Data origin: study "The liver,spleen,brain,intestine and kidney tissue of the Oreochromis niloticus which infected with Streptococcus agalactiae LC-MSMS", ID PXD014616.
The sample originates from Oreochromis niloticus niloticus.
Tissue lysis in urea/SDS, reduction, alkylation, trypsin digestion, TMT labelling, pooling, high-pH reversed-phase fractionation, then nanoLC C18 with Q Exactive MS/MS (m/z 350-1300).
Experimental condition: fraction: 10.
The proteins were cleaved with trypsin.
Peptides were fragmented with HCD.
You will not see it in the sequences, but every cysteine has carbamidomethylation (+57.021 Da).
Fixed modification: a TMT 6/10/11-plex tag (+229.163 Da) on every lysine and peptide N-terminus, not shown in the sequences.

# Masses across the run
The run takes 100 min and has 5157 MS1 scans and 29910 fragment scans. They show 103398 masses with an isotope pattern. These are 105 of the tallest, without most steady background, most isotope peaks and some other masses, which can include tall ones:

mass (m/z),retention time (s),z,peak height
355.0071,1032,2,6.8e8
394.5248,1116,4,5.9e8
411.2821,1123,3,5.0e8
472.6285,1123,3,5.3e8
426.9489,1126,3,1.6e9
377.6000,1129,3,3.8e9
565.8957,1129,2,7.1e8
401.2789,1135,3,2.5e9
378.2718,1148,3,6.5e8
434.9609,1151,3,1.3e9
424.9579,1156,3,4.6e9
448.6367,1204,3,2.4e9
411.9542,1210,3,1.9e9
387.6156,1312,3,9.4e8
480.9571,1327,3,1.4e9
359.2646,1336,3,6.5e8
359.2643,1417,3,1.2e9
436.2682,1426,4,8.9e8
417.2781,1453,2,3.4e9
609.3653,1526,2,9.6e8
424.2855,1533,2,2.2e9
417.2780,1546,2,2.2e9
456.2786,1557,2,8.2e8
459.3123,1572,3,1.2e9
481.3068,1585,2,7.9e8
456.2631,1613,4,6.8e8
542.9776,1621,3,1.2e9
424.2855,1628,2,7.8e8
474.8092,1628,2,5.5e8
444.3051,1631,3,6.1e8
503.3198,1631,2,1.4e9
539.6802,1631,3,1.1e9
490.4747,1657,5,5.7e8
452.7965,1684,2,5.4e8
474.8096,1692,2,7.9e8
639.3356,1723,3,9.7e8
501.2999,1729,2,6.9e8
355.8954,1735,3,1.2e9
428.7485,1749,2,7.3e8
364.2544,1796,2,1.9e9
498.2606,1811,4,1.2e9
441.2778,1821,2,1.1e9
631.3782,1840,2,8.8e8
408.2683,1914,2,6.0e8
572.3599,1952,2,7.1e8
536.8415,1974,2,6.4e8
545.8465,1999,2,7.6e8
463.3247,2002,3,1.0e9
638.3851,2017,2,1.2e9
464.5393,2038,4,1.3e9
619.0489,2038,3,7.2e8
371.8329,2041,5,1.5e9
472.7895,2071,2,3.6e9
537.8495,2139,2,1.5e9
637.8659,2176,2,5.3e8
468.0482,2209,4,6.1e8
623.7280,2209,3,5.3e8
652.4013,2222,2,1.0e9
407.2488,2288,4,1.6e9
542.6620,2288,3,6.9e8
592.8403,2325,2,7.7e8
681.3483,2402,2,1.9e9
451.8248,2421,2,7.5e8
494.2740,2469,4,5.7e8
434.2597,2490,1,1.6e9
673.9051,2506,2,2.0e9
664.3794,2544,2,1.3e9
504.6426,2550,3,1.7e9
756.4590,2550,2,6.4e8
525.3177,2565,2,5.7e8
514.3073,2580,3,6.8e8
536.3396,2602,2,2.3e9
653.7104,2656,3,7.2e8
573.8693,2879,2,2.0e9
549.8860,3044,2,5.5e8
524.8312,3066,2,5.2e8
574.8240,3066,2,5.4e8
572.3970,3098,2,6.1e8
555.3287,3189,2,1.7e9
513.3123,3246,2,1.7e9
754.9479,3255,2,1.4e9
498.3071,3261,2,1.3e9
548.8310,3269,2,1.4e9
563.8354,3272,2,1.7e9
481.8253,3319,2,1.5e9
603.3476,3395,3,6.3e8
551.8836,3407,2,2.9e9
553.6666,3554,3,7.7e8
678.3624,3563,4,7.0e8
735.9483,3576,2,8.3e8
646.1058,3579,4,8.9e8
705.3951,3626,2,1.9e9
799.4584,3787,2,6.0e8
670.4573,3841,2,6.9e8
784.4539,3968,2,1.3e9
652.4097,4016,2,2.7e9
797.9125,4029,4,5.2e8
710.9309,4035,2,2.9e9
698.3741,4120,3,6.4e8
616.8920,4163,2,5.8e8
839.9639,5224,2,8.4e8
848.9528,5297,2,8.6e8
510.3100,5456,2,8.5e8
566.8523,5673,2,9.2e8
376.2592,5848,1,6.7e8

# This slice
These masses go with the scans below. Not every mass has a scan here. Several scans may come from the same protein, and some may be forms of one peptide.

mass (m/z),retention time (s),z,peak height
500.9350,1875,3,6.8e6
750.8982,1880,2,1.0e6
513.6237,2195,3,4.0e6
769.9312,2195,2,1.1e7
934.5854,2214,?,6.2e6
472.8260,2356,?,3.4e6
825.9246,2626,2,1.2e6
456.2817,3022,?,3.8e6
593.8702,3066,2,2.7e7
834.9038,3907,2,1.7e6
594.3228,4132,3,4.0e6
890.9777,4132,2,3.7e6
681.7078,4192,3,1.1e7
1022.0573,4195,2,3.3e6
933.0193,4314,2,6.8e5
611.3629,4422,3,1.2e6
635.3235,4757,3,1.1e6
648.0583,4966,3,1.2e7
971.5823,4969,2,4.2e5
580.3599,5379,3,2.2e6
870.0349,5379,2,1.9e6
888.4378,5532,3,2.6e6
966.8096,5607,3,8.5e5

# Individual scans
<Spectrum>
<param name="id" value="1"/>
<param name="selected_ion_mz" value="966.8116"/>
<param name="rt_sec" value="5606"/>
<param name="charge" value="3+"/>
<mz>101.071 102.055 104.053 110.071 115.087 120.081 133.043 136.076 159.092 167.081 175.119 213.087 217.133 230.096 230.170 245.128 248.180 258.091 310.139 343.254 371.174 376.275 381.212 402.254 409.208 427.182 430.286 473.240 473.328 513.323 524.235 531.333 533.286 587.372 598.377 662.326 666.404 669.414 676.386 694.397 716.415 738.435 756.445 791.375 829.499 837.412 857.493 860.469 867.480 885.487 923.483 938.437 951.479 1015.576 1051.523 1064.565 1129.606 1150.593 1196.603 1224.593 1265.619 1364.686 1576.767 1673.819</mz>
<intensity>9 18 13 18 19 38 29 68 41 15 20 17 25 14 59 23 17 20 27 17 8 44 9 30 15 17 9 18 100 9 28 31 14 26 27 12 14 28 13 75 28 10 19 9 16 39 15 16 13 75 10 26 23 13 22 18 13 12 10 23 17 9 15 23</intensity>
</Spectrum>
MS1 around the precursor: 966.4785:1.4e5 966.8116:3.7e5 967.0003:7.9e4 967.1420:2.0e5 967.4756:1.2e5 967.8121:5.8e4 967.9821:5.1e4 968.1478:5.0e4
Fragment assignments: 175.119 -> y1 +R, 533.286 -> y4 +VMQ, 662.326 -> y5 +E, 791.375 -> y6 +E, 938.437 -> y7 +F, 1051.523 -> y8 +L, 1150.593 -> y9 +V, 1265.619 -> y10 +D, 1364.686 -> y11 +V, 1576.767 -> y13 +PD, 1673.819 -> y14 +P, 837.412 -> y14++, 343.254 -> b1 +I, 430.286 -> b2 +S, 531.333 -> b3 +T, 694.397 -> b4 +Y, 951.479 -> b6 +PC, 1064.565 -> b7 +L, 1224.593 -> b8 +C, 513.323 -> b3-H2O, 676.386 -> b4-H2O, 666.404 -> a4, 923.483 -> a6, 1196.603 -> a8, 310.139 -> int. PPD, 371.174 -> int. PCL, 409.208 -> int. PPDV, 427.182 -> int. PDVD, 524.235 -> int. PPDVD, 101.071 -> imm. Q, 102.055 -> imm. E, 104.053 -> imm. M, 120.081 -> imm. F, 133.043 -> imm. C(cam), 136.076 -> imm. Y, 230.170 -> cleaved tag
Sequence: ISTYPCLCPPDVDVLFEEVMQR as its M+1 isotope
Confidence: very strong, 99%

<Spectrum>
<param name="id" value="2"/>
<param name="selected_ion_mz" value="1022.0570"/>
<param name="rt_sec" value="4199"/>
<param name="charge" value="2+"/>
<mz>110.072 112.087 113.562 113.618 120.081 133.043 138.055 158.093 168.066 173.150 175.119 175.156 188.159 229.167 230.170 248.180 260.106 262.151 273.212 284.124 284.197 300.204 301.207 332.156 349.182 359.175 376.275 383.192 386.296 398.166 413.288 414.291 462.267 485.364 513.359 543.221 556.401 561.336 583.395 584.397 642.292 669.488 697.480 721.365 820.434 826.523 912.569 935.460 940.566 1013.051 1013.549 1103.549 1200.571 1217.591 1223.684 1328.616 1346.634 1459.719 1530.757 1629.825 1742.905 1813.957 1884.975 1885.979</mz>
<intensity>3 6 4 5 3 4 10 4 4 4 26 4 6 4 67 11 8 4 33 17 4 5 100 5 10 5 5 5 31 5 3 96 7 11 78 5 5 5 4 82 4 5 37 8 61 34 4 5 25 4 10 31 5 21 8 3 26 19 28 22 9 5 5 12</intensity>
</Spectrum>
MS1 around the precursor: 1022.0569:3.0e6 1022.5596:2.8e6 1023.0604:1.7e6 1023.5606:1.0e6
Fragment assignments: 175.119 -> y1 +R, 262.151 -> y2 +S, 349.182 -> y3 +S, 462.267 -> y4 +I, 561.336 -> y5 +V, 721.365 -> y6 +C, 820.434 -> y7 +V, 935.460 -> y8 +D, 1103.549 -> y10 +PA, 1217.591 -> y11 +N, 1346.634 -> y12 +E, 1459.719 -> y13 +I, 1530.757 -> y14 +A, 1629.825 -> y15 +V, 1742.905 -> y16 +I, 301.207 -> b1 +A, 414.291 -> b2 +I, 513.359 -> b3 +V, 584.397 -> b4 +A, 697.480 -> b5 +I, 826.523 -> b6 +E, 940.566 -> b7 +N, 1223.684 -> b10 +PAD, 158.093 -> y1-NH3, 332.156 -> y3-NH3, 1200.571 -> y11-NH3, 1328.616 -> y12-H2O, 273.212 -> a1, 386.296 -> a2, 485.364 -> a3, 556.401 -> a4, 669.488 -> a5, 912.569 -> a7, 1013.051 -> precursor-H2O++, 1013.549 -> precursor-NH3++, 260.106 -> int. VC, 284.124 -> int. PAD, 284.197 -> int. IVA, 359.175 -> int. VCV, 383.192 -> int. PADV, 398.166 -> int. NPAD, 543.221 -> int. PADVC, 642.292 -> int. PADVCV, 112.087 -> imm. R-NH3, 133.043 -> imm. C(cam), 230.170 -> cleaved tag
Sequence: AIVAIENPADVCVISSR
Confidence: very strong, 99%

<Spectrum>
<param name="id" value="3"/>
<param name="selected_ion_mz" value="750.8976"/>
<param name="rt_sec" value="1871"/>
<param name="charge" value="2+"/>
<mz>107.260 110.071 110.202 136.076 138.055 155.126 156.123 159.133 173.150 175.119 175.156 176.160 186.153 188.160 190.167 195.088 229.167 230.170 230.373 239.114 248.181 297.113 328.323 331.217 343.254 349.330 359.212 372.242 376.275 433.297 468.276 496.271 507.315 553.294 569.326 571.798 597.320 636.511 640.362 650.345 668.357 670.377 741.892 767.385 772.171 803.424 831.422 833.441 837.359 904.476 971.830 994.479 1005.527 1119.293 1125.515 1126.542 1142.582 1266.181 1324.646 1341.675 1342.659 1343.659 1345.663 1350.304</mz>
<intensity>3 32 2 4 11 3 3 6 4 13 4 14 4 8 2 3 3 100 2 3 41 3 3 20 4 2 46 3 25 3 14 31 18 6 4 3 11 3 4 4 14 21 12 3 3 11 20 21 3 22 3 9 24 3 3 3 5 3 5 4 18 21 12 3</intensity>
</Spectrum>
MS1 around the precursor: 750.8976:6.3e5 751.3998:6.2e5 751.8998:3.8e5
Fragment assignments: 376.275 -> y1 +K, 507.315 -> y2 +M, 670.377 -> y3 +Y, 833.441 -> y4 +Y, 904.476 -> y5 +A, 1005.527 -> y6 +T, 1142.582 -> y7 +H, 571.798 -> y7++, 359.212 -> b1 +E, 496.271 -> b2 +H, 597.320 -> b3 +T, 668.357 -> b4 +A, 831.422 -> b5 +Y, 994.479 -> b6 +Y, 1125.515 -> b7 +M, 650.345 -> b4-H2O, 331.217 -> a1, 468.276 -> a2, 569.326 -> a3, 640.362 -> a4, 803.424 -> a5, 741.892 -> precursor-H2O++, 239.114 -> int. HT, 110.071 -> imm. H, 136.076 -> imm. Y, 230.170 -> cleaved tag
Sequence: EHTAYYMK
Confidence: very strong, 99%

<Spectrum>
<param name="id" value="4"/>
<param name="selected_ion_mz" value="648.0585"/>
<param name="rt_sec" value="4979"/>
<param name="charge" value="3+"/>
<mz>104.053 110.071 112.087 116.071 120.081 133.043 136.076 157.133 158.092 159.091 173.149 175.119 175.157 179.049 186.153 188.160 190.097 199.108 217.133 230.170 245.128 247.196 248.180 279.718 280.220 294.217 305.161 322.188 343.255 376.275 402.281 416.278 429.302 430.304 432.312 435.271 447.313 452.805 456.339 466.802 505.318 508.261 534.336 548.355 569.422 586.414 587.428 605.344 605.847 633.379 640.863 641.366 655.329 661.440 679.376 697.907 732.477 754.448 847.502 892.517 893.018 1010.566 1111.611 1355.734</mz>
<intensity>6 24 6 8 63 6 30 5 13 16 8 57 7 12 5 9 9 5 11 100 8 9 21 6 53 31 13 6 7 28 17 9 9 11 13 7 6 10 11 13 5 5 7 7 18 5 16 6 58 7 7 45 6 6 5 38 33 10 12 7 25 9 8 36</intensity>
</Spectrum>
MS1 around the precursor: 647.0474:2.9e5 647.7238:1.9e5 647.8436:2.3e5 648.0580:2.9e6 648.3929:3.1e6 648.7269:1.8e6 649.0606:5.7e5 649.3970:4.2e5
Fragment assignments: 175.119 -> y1 +R, 322.188 -> y2 +F, 435.271 -> y3 +L, 548.355 -> y4 +L, 661.440 -> y5 +L, 732.477 -> y6 +A, 847.502 -> y7 +D, 1010.566 -> y8 +Y, 1111.611 -> y9 +T, 1355.734 -> y11 +PF, 587.428 -> b1 +K, 294.217 -> b1++, 416.278 -> b3++ +PF, 466.802 -> b4++ +T, 605.847 -> b6++ +YD, 641.366 -> b7++ +A, 697.907 -> b8++ +L, 754.448 -> b9++ +L, 158.092 -> y1-NH3, 305.161 -> y2-NH3, 217.133 -> int. PF-CO, 245.128 -> int. PF, 112.087 -> imm. R-NH3, 120.081 -> imm. F, 136.076 -> imm. Y, 230.170 -> cleaved tag
Sequence: KPFTYDALLLFR
Confidence: very strong, 99%

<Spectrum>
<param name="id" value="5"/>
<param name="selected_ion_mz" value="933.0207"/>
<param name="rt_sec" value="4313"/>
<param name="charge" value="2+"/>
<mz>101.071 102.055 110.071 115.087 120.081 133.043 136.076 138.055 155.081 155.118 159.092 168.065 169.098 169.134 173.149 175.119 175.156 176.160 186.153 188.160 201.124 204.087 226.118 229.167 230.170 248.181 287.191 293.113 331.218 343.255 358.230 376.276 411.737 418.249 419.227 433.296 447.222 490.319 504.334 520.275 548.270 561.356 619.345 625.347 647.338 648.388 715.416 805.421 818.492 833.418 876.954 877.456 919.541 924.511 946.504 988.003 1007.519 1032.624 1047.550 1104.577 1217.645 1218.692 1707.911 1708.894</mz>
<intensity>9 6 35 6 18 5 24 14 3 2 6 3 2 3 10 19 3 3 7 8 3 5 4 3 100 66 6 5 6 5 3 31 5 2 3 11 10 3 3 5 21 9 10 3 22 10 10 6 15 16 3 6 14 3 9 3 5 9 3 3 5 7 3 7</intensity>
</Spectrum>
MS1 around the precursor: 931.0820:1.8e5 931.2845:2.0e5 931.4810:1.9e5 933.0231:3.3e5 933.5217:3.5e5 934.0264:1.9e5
Fragment assignments: 376.276 -> y1 +K, 433.296 -> y2 +G, 504.334 -> y3 +A, 561.356 -> y4 +G, 648.388 -> y5 +S, 818.492 -> y7 +GL, 919.541 -> y8 +T, 1032.624 -> y9 +L, 287.191 -> b1 +G, 447.222 -> b2 +C, 548.270 -> b3 +T, 647.338 -> b4 +V, 833.418 -> b5 +W, 946.504 -> b6 +L, 1047.550 -> b7 +T, 1104.577 -> b8 +G, 1217.645 -> b9 +L, 419.227 -> a2, 520.275 -> a3, 619.345 -> a4, 805.421 -> a5, 924.511 -> precursor-NH3++, 133.043 -> imm. C(cam), 159.092 -> imm. W, 230.170 -> cleaved tag
Sequence: GCTVWLTGLSGAGK
Confidence: very strong, 99%

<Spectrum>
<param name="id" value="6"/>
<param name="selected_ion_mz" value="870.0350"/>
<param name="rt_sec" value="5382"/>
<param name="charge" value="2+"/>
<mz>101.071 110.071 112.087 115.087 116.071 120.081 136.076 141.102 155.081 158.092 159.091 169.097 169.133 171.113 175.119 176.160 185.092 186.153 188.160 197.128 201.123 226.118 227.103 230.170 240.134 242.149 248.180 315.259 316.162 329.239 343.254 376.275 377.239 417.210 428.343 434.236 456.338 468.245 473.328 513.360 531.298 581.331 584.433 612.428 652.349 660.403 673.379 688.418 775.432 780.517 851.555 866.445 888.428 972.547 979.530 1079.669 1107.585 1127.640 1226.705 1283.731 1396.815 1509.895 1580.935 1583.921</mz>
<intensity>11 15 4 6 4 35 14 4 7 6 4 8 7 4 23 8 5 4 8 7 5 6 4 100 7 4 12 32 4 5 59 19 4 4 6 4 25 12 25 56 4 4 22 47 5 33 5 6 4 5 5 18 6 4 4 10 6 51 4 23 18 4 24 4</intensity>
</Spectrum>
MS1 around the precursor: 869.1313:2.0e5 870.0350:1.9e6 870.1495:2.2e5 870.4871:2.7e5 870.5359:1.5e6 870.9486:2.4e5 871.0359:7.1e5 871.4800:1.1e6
Fragment assignments: 175.119 -> y1 +R, 434.236 -> y4 +TTG, 660.403 -> y6 +LI, 775.432 -> y7 +D, 1127.640 -> y11, 1226.705 -> y12 +V, 1283.731 -> y13 +G, 1396.815 -> y14 +I, 343.254 -> b1 +L, 456.338 -> b2 +I, 513.360 -> b3 +G, 612.428 -> b4 +V, 780.517 -> b6 +PA, 851.555 -> b7 +A, 1079.669 -> b9 +LD, 158.092 -> y1-NH3, 316.162 -> y3-NH3, 417.210 -> y4-NH3, 315.259 -> a1, 428.343 -> a2, 584.433 -> a4, 141.102 -> int. PA-CO, 169.097 -> int. PA, 169.133 -> int. VP-CO, 171.113 -> int. IG, 197.128 -> int. VP, 240.134 -> int. PAA, 468.245 -> int. PAALD, 581.331 -> int. PAALDL, 112.087 -> imm. R-NH3, 230.170 -> cleaved tag
Sequence: LIGVPAALDLITTGR
Confidence: very strong, 99%

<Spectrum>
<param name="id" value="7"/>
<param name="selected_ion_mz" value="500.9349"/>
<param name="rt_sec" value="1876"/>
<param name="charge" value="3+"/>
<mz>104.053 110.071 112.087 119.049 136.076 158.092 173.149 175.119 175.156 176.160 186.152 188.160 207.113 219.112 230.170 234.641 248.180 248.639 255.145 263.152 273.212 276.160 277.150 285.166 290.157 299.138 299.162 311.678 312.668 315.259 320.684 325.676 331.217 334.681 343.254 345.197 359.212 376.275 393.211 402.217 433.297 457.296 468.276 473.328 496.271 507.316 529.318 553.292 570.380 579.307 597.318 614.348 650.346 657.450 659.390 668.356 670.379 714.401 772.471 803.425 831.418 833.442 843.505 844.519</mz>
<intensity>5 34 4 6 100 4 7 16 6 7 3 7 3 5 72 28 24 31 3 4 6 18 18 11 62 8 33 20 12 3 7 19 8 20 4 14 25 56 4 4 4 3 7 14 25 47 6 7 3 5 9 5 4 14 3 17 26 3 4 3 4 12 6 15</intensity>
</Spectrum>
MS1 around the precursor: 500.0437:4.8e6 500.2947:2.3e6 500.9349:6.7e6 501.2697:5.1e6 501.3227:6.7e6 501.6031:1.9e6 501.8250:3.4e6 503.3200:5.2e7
Same neutral mass as scan 3, in a different charge state and at about the same time. The peaks in common include that scan's b2, b3, b4, b5, y1, y2, y3 and y4.
Fragment assignments: 376.275 -> y1 +K, 507.316 -> y2 +M, 670.379 -> y3 +Y, 833.442 -> y4 +Y, 359.212 -> b1 +E, 496.271 -> b2 +H, 248.639 -> b2++, 597.318 -> b3 +T, 299.162 -> b3++, 668.356 -> b4 +A, 334.681 -> b4++, 831.418 -> b5 +Y, 579.307 -> b3-H2O, 290.157 -> b3-H2O++, 650.346 -> b4-H2O, 325.676 -> b4-H2O++, 331.217 -> a1, 468.276 -> a2, 803.425 -> a5, 104.053 -> imm. M, 110.071 -> imm. H, 136.076 -> imm. Y, 230.170 -> cleaved tag
Sequence: EHTAYYMK
Confidence: very strong, 99%

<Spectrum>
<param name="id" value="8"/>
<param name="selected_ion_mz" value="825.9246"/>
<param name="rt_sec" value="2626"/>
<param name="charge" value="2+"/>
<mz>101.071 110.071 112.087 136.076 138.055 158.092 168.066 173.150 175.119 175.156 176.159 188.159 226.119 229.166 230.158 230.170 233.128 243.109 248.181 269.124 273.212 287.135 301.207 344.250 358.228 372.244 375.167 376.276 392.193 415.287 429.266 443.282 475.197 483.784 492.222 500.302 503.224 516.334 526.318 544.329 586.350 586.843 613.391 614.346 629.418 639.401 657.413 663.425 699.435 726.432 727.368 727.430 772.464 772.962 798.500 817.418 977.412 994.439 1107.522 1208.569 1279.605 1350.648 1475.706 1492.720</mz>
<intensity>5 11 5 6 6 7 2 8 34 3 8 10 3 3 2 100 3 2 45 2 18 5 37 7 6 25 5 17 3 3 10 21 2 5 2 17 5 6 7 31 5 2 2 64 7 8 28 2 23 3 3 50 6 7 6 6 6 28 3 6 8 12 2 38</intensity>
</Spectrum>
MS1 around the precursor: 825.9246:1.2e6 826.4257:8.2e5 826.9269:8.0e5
Fragment assignments: 175.119 -> y1 +R, 492.222 -> y4 +GME, 994.439 -> y8, 1107.522 -> y9 +L, 1208.569 -> y10 +T, 1279.605 -> y11 +A, 1350.648 -> y12 +A, 301.207 -> b1 +A, 372.244 -> b2 +A, 443.282 -> b3 +A, 544.329 -> b4 +T, 657.413 -> b5 +L, 158.092 -> y1-NH3, 287.135 -> y2-NH3, 475.197 -> y4-NH3, 977.412 -> y8-NH3, 526.318 -> b4-H2O, 639.401 -> b5-H2O, 273.212 -> a1, 344.250 -> a2, 415.287 -> a3, 516.334 -> a4, 629.418 -> a5, 817.418 -> precursor-NH3++, 375.167 -> int. PYN, 503.224 -> int. PYNQ, 101.071 -> imm. Q, 112.087 -> imm. R-NH3, 136.076 -> imm. Y, 230.170 -> cleaved tag
Sequence: AAATLPYNQGMER
Confidence: very strong, 99%

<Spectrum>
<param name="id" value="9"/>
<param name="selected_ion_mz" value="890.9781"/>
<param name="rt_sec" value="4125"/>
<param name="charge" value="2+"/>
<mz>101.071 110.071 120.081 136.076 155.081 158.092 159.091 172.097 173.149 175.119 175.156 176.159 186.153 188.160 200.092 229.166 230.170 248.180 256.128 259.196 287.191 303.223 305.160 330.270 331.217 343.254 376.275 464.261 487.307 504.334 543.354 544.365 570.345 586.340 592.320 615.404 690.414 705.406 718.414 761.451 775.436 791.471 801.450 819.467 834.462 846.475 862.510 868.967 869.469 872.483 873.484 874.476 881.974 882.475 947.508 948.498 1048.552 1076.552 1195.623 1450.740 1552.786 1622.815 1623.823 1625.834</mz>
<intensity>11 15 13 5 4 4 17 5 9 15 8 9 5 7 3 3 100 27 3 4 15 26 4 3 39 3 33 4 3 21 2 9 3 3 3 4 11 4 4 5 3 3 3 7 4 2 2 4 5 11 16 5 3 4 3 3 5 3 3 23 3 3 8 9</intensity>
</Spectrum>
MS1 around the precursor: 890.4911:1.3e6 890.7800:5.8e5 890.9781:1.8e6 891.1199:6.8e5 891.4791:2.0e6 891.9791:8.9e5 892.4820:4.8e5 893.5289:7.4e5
Fragment assignments: 175.119 -> y1 +R, 464.261 -> y4 +AAF, 592.320 -> y5 +Q, 705.406 -> y6 +I, 947.508 -> y8 +NQ, 1048.552 -> y9 +T, 1195.623 -> y10 +F, 1450.740 -> y13 +PGT, 331.217 -> b1 +T, 586.340 -> b4 +PGT, 834.462 -> b6 +FT, 948.498 -> b7 +N, 1076.552 -> b8 +Q, 158.092 -> y1-NH3, 305.160 -> y2-NH3, 303.223 -> a1, 881.974 -> precursor-H2O++, 882.475 -> precursor-NH3++, 256.128 -> int. PGT, 101.071 -> imm. Q, 120.081 -> imm. F, 230.170 -> cleaved tag
Sequence: TPGTFTNQIQAAFR
Confidence: very strong, 99%

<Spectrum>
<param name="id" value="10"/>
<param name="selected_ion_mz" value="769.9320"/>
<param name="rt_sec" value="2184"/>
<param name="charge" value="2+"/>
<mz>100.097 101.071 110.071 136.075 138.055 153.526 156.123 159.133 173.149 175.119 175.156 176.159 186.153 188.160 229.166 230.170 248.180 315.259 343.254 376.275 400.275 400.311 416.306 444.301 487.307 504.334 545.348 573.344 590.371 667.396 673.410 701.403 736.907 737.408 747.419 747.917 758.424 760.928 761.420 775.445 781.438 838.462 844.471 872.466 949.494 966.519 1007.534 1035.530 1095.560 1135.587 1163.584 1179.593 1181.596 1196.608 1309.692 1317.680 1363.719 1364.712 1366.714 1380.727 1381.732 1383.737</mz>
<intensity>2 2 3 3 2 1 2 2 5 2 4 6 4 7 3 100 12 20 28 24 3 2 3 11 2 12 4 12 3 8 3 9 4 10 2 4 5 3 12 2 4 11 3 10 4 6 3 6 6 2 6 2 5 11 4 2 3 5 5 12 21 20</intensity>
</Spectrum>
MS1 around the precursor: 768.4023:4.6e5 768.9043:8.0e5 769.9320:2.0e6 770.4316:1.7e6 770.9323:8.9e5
Fragment assignments: 376.275 -> y1 +K, 504.334 -> y2 +Q, 667.396 -> y3 +Y, 781.438 -> y4 +N, 838.462 -> y5 +G, 966.519 -> y6 +Q, 1095.560 -> y7 +E, 1196.608 -> y8 +T, 343.254 -> b1 +L, 444.301 -> b2 +T, 573.344 -> b3 +E, 701.403 -> b4 +Q, 758.424 -> b5 +G, 872.466 -> b6 +N, 1035.530 -> b7 +Y, 1163.584 -> b8 +Q, 487.307 -> y2-NH3, 949.494 -> y6-NH3, 1179.593 -> y8-NH3, 315.259 -> a1, 416.306 -> a2, 545.348 -> a3, 673.410 -> a4, 844.471 -> a6, 1007.534 -> a7, 1135.587 -> a8, 760.928 -> precursor-H2O++, 761.420 -> precursor-NH3++, 101.071 -> imm. Q, 136.075 -> imm. Y, 230.170 -> cleaved tag
Sequence: LTEQGNYQK
Confidence: very strong, 99%

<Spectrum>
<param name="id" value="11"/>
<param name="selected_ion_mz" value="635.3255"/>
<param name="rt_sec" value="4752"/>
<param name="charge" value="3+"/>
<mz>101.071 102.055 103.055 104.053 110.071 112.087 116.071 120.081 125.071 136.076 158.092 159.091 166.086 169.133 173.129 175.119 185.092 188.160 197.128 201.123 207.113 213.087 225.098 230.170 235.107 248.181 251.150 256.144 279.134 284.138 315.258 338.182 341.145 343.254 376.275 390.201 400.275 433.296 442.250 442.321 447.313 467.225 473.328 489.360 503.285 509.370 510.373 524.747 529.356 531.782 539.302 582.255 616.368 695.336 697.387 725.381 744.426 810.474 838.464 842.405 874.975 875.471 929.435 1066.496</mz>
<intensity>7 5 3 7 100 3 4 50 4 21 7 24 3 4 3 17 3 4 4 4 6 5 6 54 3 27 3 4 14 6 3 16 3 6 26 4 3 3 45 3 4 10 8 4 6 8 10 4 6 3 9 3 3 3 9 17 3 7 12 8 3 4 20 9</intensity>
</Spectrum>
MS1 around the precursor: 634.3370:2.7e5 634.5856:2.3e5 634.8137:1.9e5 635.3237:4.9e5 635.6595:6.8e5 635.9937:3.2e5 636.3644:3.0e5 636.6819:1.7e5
Fragment assignments: 175.119 -> y1 +R, 338.182 -> y2 +Y, 467.225 -> y3 +E, 582.255 -> y4 +D, 695.336 -> y5 +L, 842.405 -> y6 +F, 929.435 -> y7 +S, 1066.496 -> y8 +H, 442.250 -> b2 +PD, 539.302 -> b3 +P, 725.381 -> b4 +W, 838.464 -> b5 +L, 531.782 -> b7++ +HS, 158.092 -> y1-NH3, 524.747 -> y8-H2O++, 697.387 -> a4, 810.474 -> a5, 185.092 -> int. DP-CO, 207.113 -> int. SF-CO, 213.087 -> int. DP, 225.098 -> int. HS, 235.107 -> int. SF, 251.150 -> int. LH, 256.144 -> int. PW-CO, 284.138 -> int. PW, 102.055 -> imm. E, 110.071 -> imm. H, 112.087 -> imm. R-NH3, 120.081 -> imm. F, 136.076 -> imm. Y, 159.091 -> imm. W, 230.170 -> cleaved tag
Sequence: PDPWLHSFLDEYR
Confidence: very strong, 99%

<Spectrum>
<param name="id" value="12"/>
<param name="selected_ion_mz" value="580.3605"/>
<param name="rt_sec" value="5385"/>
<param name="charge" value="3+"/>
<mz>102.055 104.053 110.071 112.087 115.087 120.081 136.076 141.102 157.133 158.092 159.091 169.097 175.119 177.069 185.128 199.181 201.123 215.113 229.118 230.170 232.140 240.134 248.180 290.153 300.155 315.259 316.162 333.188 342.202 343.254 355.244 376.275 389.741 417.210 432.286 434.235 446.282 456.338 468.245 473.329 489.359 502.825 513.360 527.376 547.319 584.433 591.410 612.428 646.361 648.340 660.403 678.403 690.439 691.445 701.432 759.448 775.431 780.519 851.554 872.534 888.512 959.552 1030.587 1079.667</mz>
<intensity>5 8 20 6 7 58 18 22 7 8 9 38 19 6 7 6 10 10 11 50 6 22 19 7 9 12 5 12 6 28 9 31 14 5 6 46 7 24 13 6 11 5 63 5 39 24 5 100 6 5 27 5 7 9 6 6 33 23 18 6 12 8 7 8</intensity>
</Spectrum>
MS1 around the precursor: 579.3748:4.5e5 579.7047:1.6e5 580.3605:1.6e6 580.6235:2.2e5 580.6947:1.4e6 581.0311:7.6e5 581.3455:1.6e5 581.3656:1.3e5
The same neutral mass as scan 6, at another charge and at about the same time. The peaks in common include scan 6's b4, b6, b7, b9, y1, y4, y6 and y7.
Fragment assignments: 175.119 -> y1 +R, 232.140 -> y2 +G, 333.188 -> y3 +T, 434.235 -> y4 +T, 547.319 -> y5 +I, 660.403 -> y6 +L, 775.431 -> y7 +D, 888.512 -> y8 +L, 959.552 -> y9 +A, 1030.587 -> y10 +A, 343.254 -> b1 +L, 456.338 -> b2 +I, 513.360 -> b3 +G, 612.428 -> b4 +V, 780.519 -> b6 +PA, 851.554 -> b7 +A, 1079.667 -> b9 +LD, 158.092 -> y1-NH3, 215.113 -> y2-NH3, 316.162 -> y3-NH3, 417.210 -> y4-NH3, 315.259 -> a1, 584.433 -> a4, 141.102 -> int. PA-CO, 157.133 -> int. AL-CO, 169.097 -> int. PA, 185.128 -> int. AL, 201.123 -> int. LD-CO, 229.118 -> int. LD, 240.134 -> int. PAA, 300.155 -> int. ALD, 342.202 -> int. LDL, 468.245 -> int. PAALD, 112.087 -> imm. R-NH3, 230.170 -> cleaved tag
Sequence: LIGVPAALDLITTGR
Confidence: very strong, 99%

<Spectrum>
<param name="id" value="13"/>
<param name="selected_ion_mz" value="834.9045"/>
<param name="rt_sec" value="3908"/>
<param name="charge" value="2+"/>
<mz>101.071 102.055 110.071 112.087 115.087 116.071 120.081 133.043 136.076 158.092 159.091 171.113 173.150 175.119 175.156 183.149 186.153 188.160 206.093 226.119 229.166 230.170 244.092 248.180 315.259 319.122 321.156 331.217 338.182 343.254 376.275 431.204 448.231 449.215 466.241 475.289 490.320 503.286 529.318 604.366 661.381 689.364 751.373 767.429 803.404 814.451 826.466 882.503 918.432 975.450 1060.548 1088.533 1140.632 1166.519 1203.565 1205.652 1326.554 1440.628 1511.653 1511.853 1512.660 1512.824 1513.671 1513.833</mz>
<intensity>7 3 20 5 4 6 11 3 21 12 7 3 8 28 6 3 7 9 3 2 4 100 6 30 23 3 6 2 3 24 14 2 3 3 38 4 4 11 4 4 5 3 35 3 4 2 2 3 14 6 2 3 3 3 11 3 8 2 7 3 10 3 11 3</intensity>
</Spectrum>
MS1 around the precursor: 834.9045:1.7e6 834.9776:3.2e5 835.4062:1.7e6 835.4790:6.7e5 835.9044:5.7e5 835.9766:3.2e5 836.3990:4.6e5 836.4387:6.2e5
Fragment assignments: 175.119 -> y1 +R, 338.182 -> y2 +Y, 466.241 -> y3 +Q, 751.373 -> y6 +GLD, 1166.519 -> y9 +WND, 1326.554 -> y10 +C, 343.254 -> b1 +I, 503.286 -> b2 +C, 689.364 -> b3 +W, 803.404 -> b4 +N, 918.432 -> b5 +D, 975.450 -> b6 +G, 1088.533 -> b7 +L, 1203.565 -> b8 +D, 158.092 -> y1-NH3, 321.156 -> y2-NH3, 448.231 -> y3-H2O, 449.215 -> y3-NH3, 315.259 -> a1, 475.289 -> a2, 1060.548 -> a7, 171.113 -> int. GL, 244.092 -> int. DQ, 101.071 -> imm. Q, 112.087 -> imm. R-NH3, 133.043 -> imm. C(cam), 136.076 -> imm. Y, 159.091 -> imm. W, 230.170 -> cleaved tag
Sequence: ICWNDGLDQYR
Confidence: very strong, 99%

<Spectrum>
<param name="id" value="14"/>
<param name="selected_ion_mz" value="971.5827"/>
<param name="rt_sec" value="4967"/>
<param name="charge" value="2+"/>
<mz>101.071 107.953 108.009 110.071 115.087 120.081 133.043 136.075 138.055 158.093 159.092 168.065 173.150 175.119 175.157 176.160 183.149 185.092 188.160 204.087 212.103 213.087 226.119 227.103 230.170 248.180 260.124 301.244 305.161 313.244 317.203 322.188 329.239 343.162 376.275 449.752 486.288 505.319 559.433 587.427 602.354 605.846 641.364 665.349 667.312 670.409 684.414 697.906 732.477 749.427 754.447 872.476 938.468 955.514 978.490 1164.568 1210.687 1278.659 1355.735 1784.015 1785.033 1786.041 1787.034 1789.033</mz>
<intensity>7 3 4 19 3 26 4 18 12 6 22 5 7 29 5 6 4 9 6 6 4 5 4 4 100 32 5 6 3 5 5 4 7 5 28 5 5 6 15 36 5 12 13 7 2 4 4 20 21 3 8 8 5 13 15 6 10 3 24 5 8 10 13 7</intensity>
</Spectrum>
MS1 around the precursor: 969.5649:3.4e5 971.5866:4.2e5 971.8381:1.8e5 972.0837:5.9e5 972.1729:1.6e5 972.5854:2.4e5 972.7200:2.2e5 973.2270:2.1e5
Same neutral mass as scan 4, in a different charge state and at about the same time. The peaks in common include that scan's b6++, b7++, b8++, b9++, y1, y2, y6 and y11.
Fragment assignments: 175.119 -> y1 +R, 322.188 -> y2 +F, 732.477 -> y6, 1355.735 -> y11, 587.427 -> b1 +K, 1210.687 -> b6, 605.846 -> b6++, 641.364 -> b7++ +A, 697.906 -> b8++ +L, 754.447 -> b9++ +L, 158.093 -> y1-NH3, 305.161 -> y2-NH3, 559.433 -> a1, 120.081 -> imm. F, 136.075 -> imm. Y, 230.170 -> cleaved tag
Sequence: KPFTYDALLLFR
Confidence: very strong, 99%

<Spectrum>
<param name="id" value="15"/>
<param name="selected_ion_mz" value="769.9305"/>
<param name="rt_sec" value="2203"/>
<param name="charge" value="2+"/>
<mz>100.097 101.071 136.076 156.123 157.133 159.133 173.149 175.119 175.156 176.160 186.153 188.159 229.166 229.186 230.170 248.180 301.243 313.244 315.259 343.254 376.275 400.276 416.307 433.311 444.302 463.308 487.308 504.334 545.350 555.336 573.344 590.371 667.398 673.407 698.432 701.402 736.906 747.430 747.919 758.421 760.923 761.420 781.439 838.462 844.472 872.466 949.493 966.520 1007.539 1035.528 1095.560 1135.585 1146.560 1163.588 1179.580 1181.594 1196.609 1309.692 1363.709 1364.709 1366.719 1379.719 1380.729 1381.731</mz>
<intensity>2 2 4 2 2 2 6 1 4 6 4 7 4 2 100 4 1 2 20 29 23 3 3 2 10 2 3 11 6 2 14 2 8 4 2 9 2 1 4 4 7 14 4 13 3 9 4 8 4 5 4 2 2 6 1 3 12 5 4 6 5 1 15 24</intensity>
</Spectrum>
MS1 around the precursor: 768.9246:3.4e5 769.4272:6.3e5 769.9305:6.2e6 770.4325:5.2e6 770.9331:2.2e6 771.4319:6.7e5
Same precursor as scan 10 and at about the same time. Shared peaks include scan 10's y1, y2, y3, y4, y5, y6, y7 and y8.
Fragment assignments: 376.275 -> y1 +K, 504.334 -> y2 +Q, 667.398 -> y3 +Y, 781.439 -> y4 +N, 838.462 -> y5 +G, 966.520 -> y6 +Q, 1095.560 -> y7 +E, 1196.609 -> y8 +T, 343.254 -> b1 +L, 444.302 -> b2 +T, 573.344 -> b3 +E, 701.402 -> b4 +Q, 758.421 -> b5 +G, 872.466 -> b6 +N, 1035.528 -> b7 +Y, 1163.588 -> b8 +Q, 487.308 -> y2-NH3, 949.493 -> y6-NH3, 1179.580 -> y8-NH3, 555.336 -> b3-H2O, 1146.560 -> b8-NH3, 315.259 -> a1, 416.307 -> a2, 545.350 -> a3, 673.407 -> a4, 844.472 -> a6, 1007.539 -> a7, 760.923 -> precursor-H2O++, 761.420 -> precursor-NH3++, 101.071 -> imm. Q, 136.076 -> imm. Y, 230.170 -> cleaved tag
Sequence: LTEQGNYQK
Confidence: very strong, 99%

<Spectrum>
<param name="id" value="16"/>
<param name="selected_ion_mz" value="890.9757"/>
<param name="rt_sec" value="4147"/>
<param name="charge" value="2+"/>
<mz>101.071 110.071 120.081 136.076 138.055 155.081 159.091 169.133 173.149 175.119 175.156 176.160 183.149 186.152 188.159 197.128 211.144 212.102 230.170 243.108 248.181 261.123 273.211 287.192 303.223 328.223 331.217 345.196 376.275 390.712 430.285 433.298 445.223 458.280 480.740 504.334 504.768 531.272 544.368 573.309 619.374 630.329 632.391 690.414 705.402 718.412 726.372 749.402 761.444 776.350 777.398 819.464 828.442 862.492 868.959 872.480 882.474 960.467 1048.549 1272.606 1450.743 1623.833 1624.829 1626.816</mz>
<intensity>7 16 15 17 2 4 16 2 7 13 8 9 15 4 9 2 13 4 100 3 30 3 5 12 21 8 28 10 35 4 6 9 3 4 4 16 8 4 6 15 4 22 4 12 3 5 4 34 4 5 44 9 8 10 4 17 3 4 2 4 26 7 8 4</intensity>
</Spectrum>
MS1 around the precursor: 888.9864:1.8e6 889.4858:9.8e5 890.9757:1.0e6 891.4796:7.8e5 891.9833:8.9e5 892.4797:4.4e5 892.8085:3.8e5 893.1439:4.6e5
Fragment assignments: 175.119 -> y1 +R, 705.402 -> y6, 1048.549 -> y9 +TNQ, 1450.743 -> y13, 331.217 -> b1 +T, 303.223 -> a1, 882.474 -> precursor-NH3++, 101.071 -> imm. Q, 120.081 -> imm. F, 230.170 -> cleaved tag
Sequence: TPGTFTNQIQAAFR
Confidence: weak, 40%

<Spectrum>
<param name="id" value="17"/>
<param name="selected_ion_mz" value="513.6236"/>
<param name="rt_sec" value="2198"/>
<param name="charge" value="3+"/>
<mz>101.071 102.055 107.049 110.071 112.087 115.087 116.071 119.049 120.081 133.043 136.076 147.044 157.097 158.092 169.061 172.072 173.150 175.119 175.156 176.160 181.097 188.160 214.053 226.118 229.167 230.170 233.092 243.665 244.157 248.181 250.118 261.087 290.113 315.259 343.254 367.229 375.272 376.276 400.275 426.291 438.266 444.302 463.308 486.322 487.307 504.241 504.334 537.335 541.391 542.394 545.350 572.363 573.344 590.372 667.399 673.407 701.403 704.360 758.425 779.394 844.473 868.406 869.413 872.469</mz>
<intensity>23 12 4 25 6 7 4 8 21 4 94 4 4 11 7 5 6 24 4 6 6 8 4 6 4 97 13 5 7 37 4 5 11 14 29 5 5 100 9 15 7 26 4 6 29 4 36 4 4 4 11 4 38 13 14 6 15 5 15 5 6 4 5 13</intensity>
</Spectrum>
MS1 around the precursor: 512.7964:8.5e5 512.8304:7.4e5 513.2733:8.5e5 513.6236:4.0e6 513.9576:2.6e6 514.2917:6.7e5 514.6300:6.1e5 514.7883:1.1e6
Same neutral mass as scan 10, at another charge and at about the same time. Shared peaks include scan 10's b2, b3, b4, b5, b6, y1, y2 and y3.
Fragment assignments: 376.276 -> y1 +K, 504.334 -> y2 +Q, 667.399 -> y3 +Y, 343.254 -> b1 +L, 444.302 -> b2 +T, 573.344 -> b3 +E, 701.403 -> b4 +Q, 758.425 -> b5 +G, 872.469 -> b6 +N, 486.322 -> y2-H2O, 487.307 -> y2-NH3, 244.157 -> y2-NH3++, 426.291 -> b2-H2O, 315.259 -> a1, 545.350 -> a3, 673.407 -> a4, 844.473 -> a6, 172.072 -> int. GN, 101.071 -> imm. Q, 102.055 -> imm. E, 136.076 -> imm. Y, 230.170 -> cleaved tag
Sequence: LTEQGNYQK
Confidence: very strong, 99%

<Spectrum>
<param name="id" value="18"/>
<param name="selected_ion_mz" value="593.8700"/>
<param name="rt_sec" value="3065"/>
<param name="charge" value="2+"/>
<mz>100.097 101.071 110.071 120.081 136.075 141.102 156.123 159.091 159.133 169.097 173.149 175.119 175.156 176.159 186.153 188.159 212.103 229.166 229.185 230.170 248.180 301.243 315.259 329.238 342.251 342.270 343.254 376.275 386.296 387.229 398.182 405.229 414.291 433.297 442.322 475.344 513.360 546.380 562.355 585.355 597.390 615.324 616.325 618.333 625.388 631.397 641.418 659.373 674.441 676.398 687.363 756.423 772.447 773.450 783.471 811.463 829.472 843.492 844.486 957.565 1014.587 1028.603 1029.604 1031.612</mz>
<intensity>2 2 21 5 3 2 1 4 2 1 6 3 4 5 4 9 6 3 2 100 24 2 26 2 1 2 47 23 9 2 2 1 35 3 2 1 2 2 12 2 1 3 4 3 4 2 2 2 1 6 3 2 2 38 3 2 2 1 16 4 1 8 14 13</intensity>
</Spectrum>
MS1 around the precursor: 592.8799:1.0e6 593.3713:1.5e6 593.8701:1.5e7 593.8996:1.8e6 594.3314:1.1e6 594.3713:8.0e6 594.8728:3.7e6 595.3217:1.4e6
Fragment assignments: nothing assigned
Sequence: unassigned

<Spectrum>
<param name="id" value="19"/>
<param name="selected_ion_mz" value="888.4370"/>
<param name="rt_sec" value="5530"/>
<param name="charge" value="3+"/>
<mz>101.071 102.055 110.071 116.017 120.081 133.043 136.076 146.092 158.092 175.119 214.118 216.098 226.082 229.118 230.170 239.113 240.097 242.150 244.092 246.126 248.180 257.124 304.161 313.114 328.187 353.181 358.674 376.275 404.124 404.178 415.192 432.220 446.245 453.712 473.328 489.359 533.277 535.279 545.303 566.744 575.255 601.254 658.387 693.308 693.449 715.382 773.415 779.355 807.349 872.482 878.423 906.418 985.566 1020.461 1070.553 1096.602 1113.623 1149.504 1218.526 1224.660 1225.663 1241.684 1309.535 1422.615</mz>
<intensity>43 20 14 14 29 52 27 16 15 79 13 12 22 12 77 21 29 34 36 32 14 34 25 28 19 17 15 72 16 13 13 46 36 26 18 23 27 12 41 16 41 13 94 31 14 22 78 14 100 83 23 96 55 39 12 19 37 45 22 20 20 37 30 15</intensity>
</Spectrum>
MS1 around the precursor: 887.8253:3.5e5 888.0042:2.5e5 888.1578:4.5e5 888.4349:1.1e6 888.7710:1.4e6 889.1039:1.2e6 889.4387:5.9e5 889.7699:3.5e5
Fragment assignments: 175.119 -> y1 +R, 304.161 -> y2 +E, 432.220 -> y3 +Q, 545.303 -> y4 +L, 658.387 -> y5 +L, 773.415 -> y6 +D, 872.482 -> y7 +V, 985.566 -> y8 +L, 1113.623 -> y9 +Q, 1241.684 -> y10 +Q, 446.245 -> b2 +TD, 533.277 -> b3 +S, 693.308 -> b4 +C, 807.349 -> b5 +N, 906.418 -> b6 +V, 1020.461 -> b7 +N, 1149.504 -> b8 +E, 1309.535 -> b9 +C, 1422.615 -> b10 +I, 158.092 -> y1-NH3, 415.192 -> y3-NH3, 1096.602 -> y9-NH3, 1224.660 -> y10-NH3, 779.355 -> a5, 878.423 -> a6, 214.118 -> int. NV, 216.098 -> int. NE-CO, 226.082 -> int. NE-H2O, 229.118 -> int. DL, 242.150 -> int. IQ, 244.092 -> int. NE, 257.124 -> int. QQ, 328.187 -> int. LVD, 404.124 -> int. NEC, 101.071 -> imm. Q, 102.055 -> imm. E, 133.043 -> imm. C(cam), 230.170 -> cleaved tag, 1225.663 -> y10-NH3 M+1
Sequence: TDSCNVNECIQQLVDLLQER
Confidence: very strong, 99%

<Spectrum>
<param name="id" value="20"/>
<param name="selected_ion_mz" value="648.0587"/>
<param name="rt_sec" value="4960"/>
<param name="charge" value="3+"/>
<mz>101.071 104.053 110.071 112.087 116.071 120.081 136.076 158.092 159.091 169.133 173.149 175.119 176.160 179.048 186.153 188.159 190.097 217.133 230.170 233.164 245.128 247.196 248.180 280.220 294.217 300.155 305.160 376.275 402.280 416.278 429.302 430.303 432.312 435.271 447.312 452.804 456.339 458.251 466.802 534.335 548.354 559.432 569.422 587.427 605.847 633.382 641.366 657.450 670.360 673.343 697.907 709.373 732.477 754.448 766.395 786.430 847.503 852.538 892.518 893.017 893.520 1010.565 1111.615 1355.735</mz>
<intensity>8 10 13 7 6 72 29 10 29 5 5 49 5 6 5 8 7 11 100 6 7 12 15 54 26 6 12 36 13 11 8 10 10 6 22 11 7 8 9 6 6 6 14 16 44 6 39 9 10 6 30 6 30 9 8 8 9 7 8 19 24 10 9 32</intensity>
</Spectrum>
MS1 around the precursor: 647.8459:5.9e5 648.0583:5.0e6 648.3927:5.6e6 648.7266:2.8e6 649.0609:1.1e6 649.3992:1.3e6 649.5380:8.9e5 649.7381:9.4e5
Same precursor as scan 4 and at about the same time. Shared peaks include that scan's y1, y3, y4, y6, y7, y8, y9 and y11.
Fragment assignments: 175.119 -> y1 +R, 435.271 -> y3 +LF, 548.354 -> y4 +L, 732.477 -> y6 +AL, 847.503 -> y7 +D, 1010.565 -> y8 +Y, 1111.615 -> y9 +T, 1355.735 -> y11 +PF, 587.427 -> b1 +K, 294.217 -> b1++, 416.278 -> b3++ +PF, 466.802 -> b4++ +T, 605.847 -> b6++ +YD, 641.366 -> b7++ +A, 697.907 -> b8++ +L, 754.448 -> b9++ +L, 158.092 -> y1-NH3, 305.160 -> y2-NH3, 559.432 -> a1, 217.133 -> int. PF-CO, 245.128 -> int. PF, 300.155 -> int. DAL, 112.087 -> imm. R-NH3, 120.081 -> imm. F, 136.076 -> imm. Y, 230.170 -> cleaved tag
Sequence: KPFTYDALLLFR
Confidence: very strong, 99%

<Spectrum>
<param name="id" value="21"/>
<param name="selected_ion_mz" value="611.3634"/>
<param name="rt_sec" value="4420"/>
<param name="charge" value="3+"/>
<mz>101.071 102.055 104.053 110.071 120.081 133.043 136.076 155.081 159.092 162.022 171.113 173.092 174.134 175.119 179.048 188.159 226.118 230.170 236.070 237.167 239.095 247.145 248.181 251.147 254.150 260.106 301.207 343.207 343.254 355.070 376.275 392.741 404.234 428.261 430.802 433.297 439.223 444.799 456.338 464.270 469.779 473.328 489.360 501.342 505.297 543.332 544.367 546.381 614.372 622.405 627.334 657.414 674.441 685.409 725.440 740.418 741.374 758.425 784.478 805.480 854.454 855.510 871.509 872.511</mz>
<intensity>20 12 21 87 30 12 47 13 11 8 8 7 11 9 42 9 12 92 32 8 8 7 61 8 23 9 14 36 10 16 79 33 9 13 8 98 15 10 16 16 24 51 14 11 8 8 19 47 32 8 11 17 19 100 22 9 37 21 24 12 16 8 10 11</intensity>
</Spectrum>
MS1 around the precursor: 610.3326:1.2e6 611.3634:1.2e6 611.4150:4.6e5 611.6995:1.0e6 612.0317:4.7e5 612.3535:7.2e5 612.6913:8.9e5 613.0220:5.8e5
Fragment assignments: 376.275 -> y1 +K, 433.297 -> y2 +G, 546.381 -> y3 +L, 674.441 -> y4 +Q, 805.480 -> y5 +M, 404.234 -> b2 +SS, 614.372 -> b4 +PL, 685.409 -> b5 +A, 784.478 -> b6 +V, 855.510 -> b7 +A, 657.414 -> y4-NH3, 101.071 -> imm. Q, 104.053 -> imm. M, 230.170 -> cleaved tag
Sequence: SSPLAVATAMQLGK
Confidence: very strong, 99%

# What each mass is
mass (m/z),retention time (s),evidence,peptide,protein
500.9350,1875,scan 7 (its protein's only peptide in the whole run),EHTAYYMK,UQCRC1 (rests on one peptide)
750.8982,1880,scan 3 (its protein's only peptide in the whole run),EHTAYYMK,UQCRC1 (rests on one peptide)
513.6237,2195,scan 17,LTEQGNYQK,Ependymin-like 1 (A0A669E4D2)
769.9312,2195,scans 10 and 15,LTEQGNYQK,Ependymin-like 1 (A0A669E4D2)
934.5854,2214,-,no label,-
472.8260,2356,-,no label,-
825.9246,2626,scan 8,AAATLPYNQGMER,EHHADH
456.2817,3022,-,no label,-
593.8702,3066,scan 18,no label,-
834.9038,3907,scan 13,ICWNDGLDQYR,PAPSS1
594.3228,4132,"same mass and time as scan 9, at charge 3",TPGTFTNQIQAAFR,RPSA2
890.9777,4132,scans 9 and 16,TPGTFTNQIQAAFR,RPSA2
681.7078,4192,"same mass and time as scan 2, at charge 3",AIVAIENPADVCVISSR,RPSA2
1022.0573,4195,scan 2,AIVAIENPADVCVISSR,RPSA2
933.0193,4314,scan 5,GCTVWLTGLSGAGK,PAPSS1
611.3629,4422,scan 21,SSPLAVATAMQLGK,EHHADH
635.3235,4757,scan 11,PDPWLHSFLDEYR,EHHADH
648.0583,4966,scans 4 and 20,KPFTYDALLLFR,Ependymin-like 1 (A0A669E4D2)
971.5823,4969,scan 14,KPFTYDALLLFR,Ependymin-like 1 (A0A669E4D2)
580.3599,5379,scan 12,LIGVPAALDLITTGR,EHHADH
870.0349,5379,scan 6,LIGVPAALDLITTGR,EHHADH
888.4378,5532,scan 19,TDSCNVNECIQQLVDLLQER,PAPSS1
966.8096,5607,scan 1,ISTYPCLCPPDVDVLFEEVMQR as its M+1 isotope,EHHADH

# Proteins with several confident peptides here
- Scans 1, 6, 8, 11, 12 and 21: 5 peptides of Peroxisomal bifunctional enzyme (EHHADH, A0A669C244). These scans cover residues 141-155, 197-218, 238-250, 447-460 and 588-600 of its 719 residues.
- Scans 2 and 9: 2 peptides of Small ribosomal subunit protein uS2 (RPSA2, A0A669B6R5). These scans cover residues 64-80 and 104-117 of its 312 residues. Scan 16 may belong here too.
- Scans 4, 10, 14, 15, 17 and 20: 2 peptides of Ependymin-like 1 (LOC100699219, A0A669E4D2). These scans cover residues 58-78 of its 211 residues.
- Scans 5, 13 and 19: 3 peptides of 3'-phosphoadenosine 5'-phosphosulfate synthase 1 (PAPSS1, A0A669C842). These scans cover residues 52-65, 204-223 and 387-397 of its 624 residues.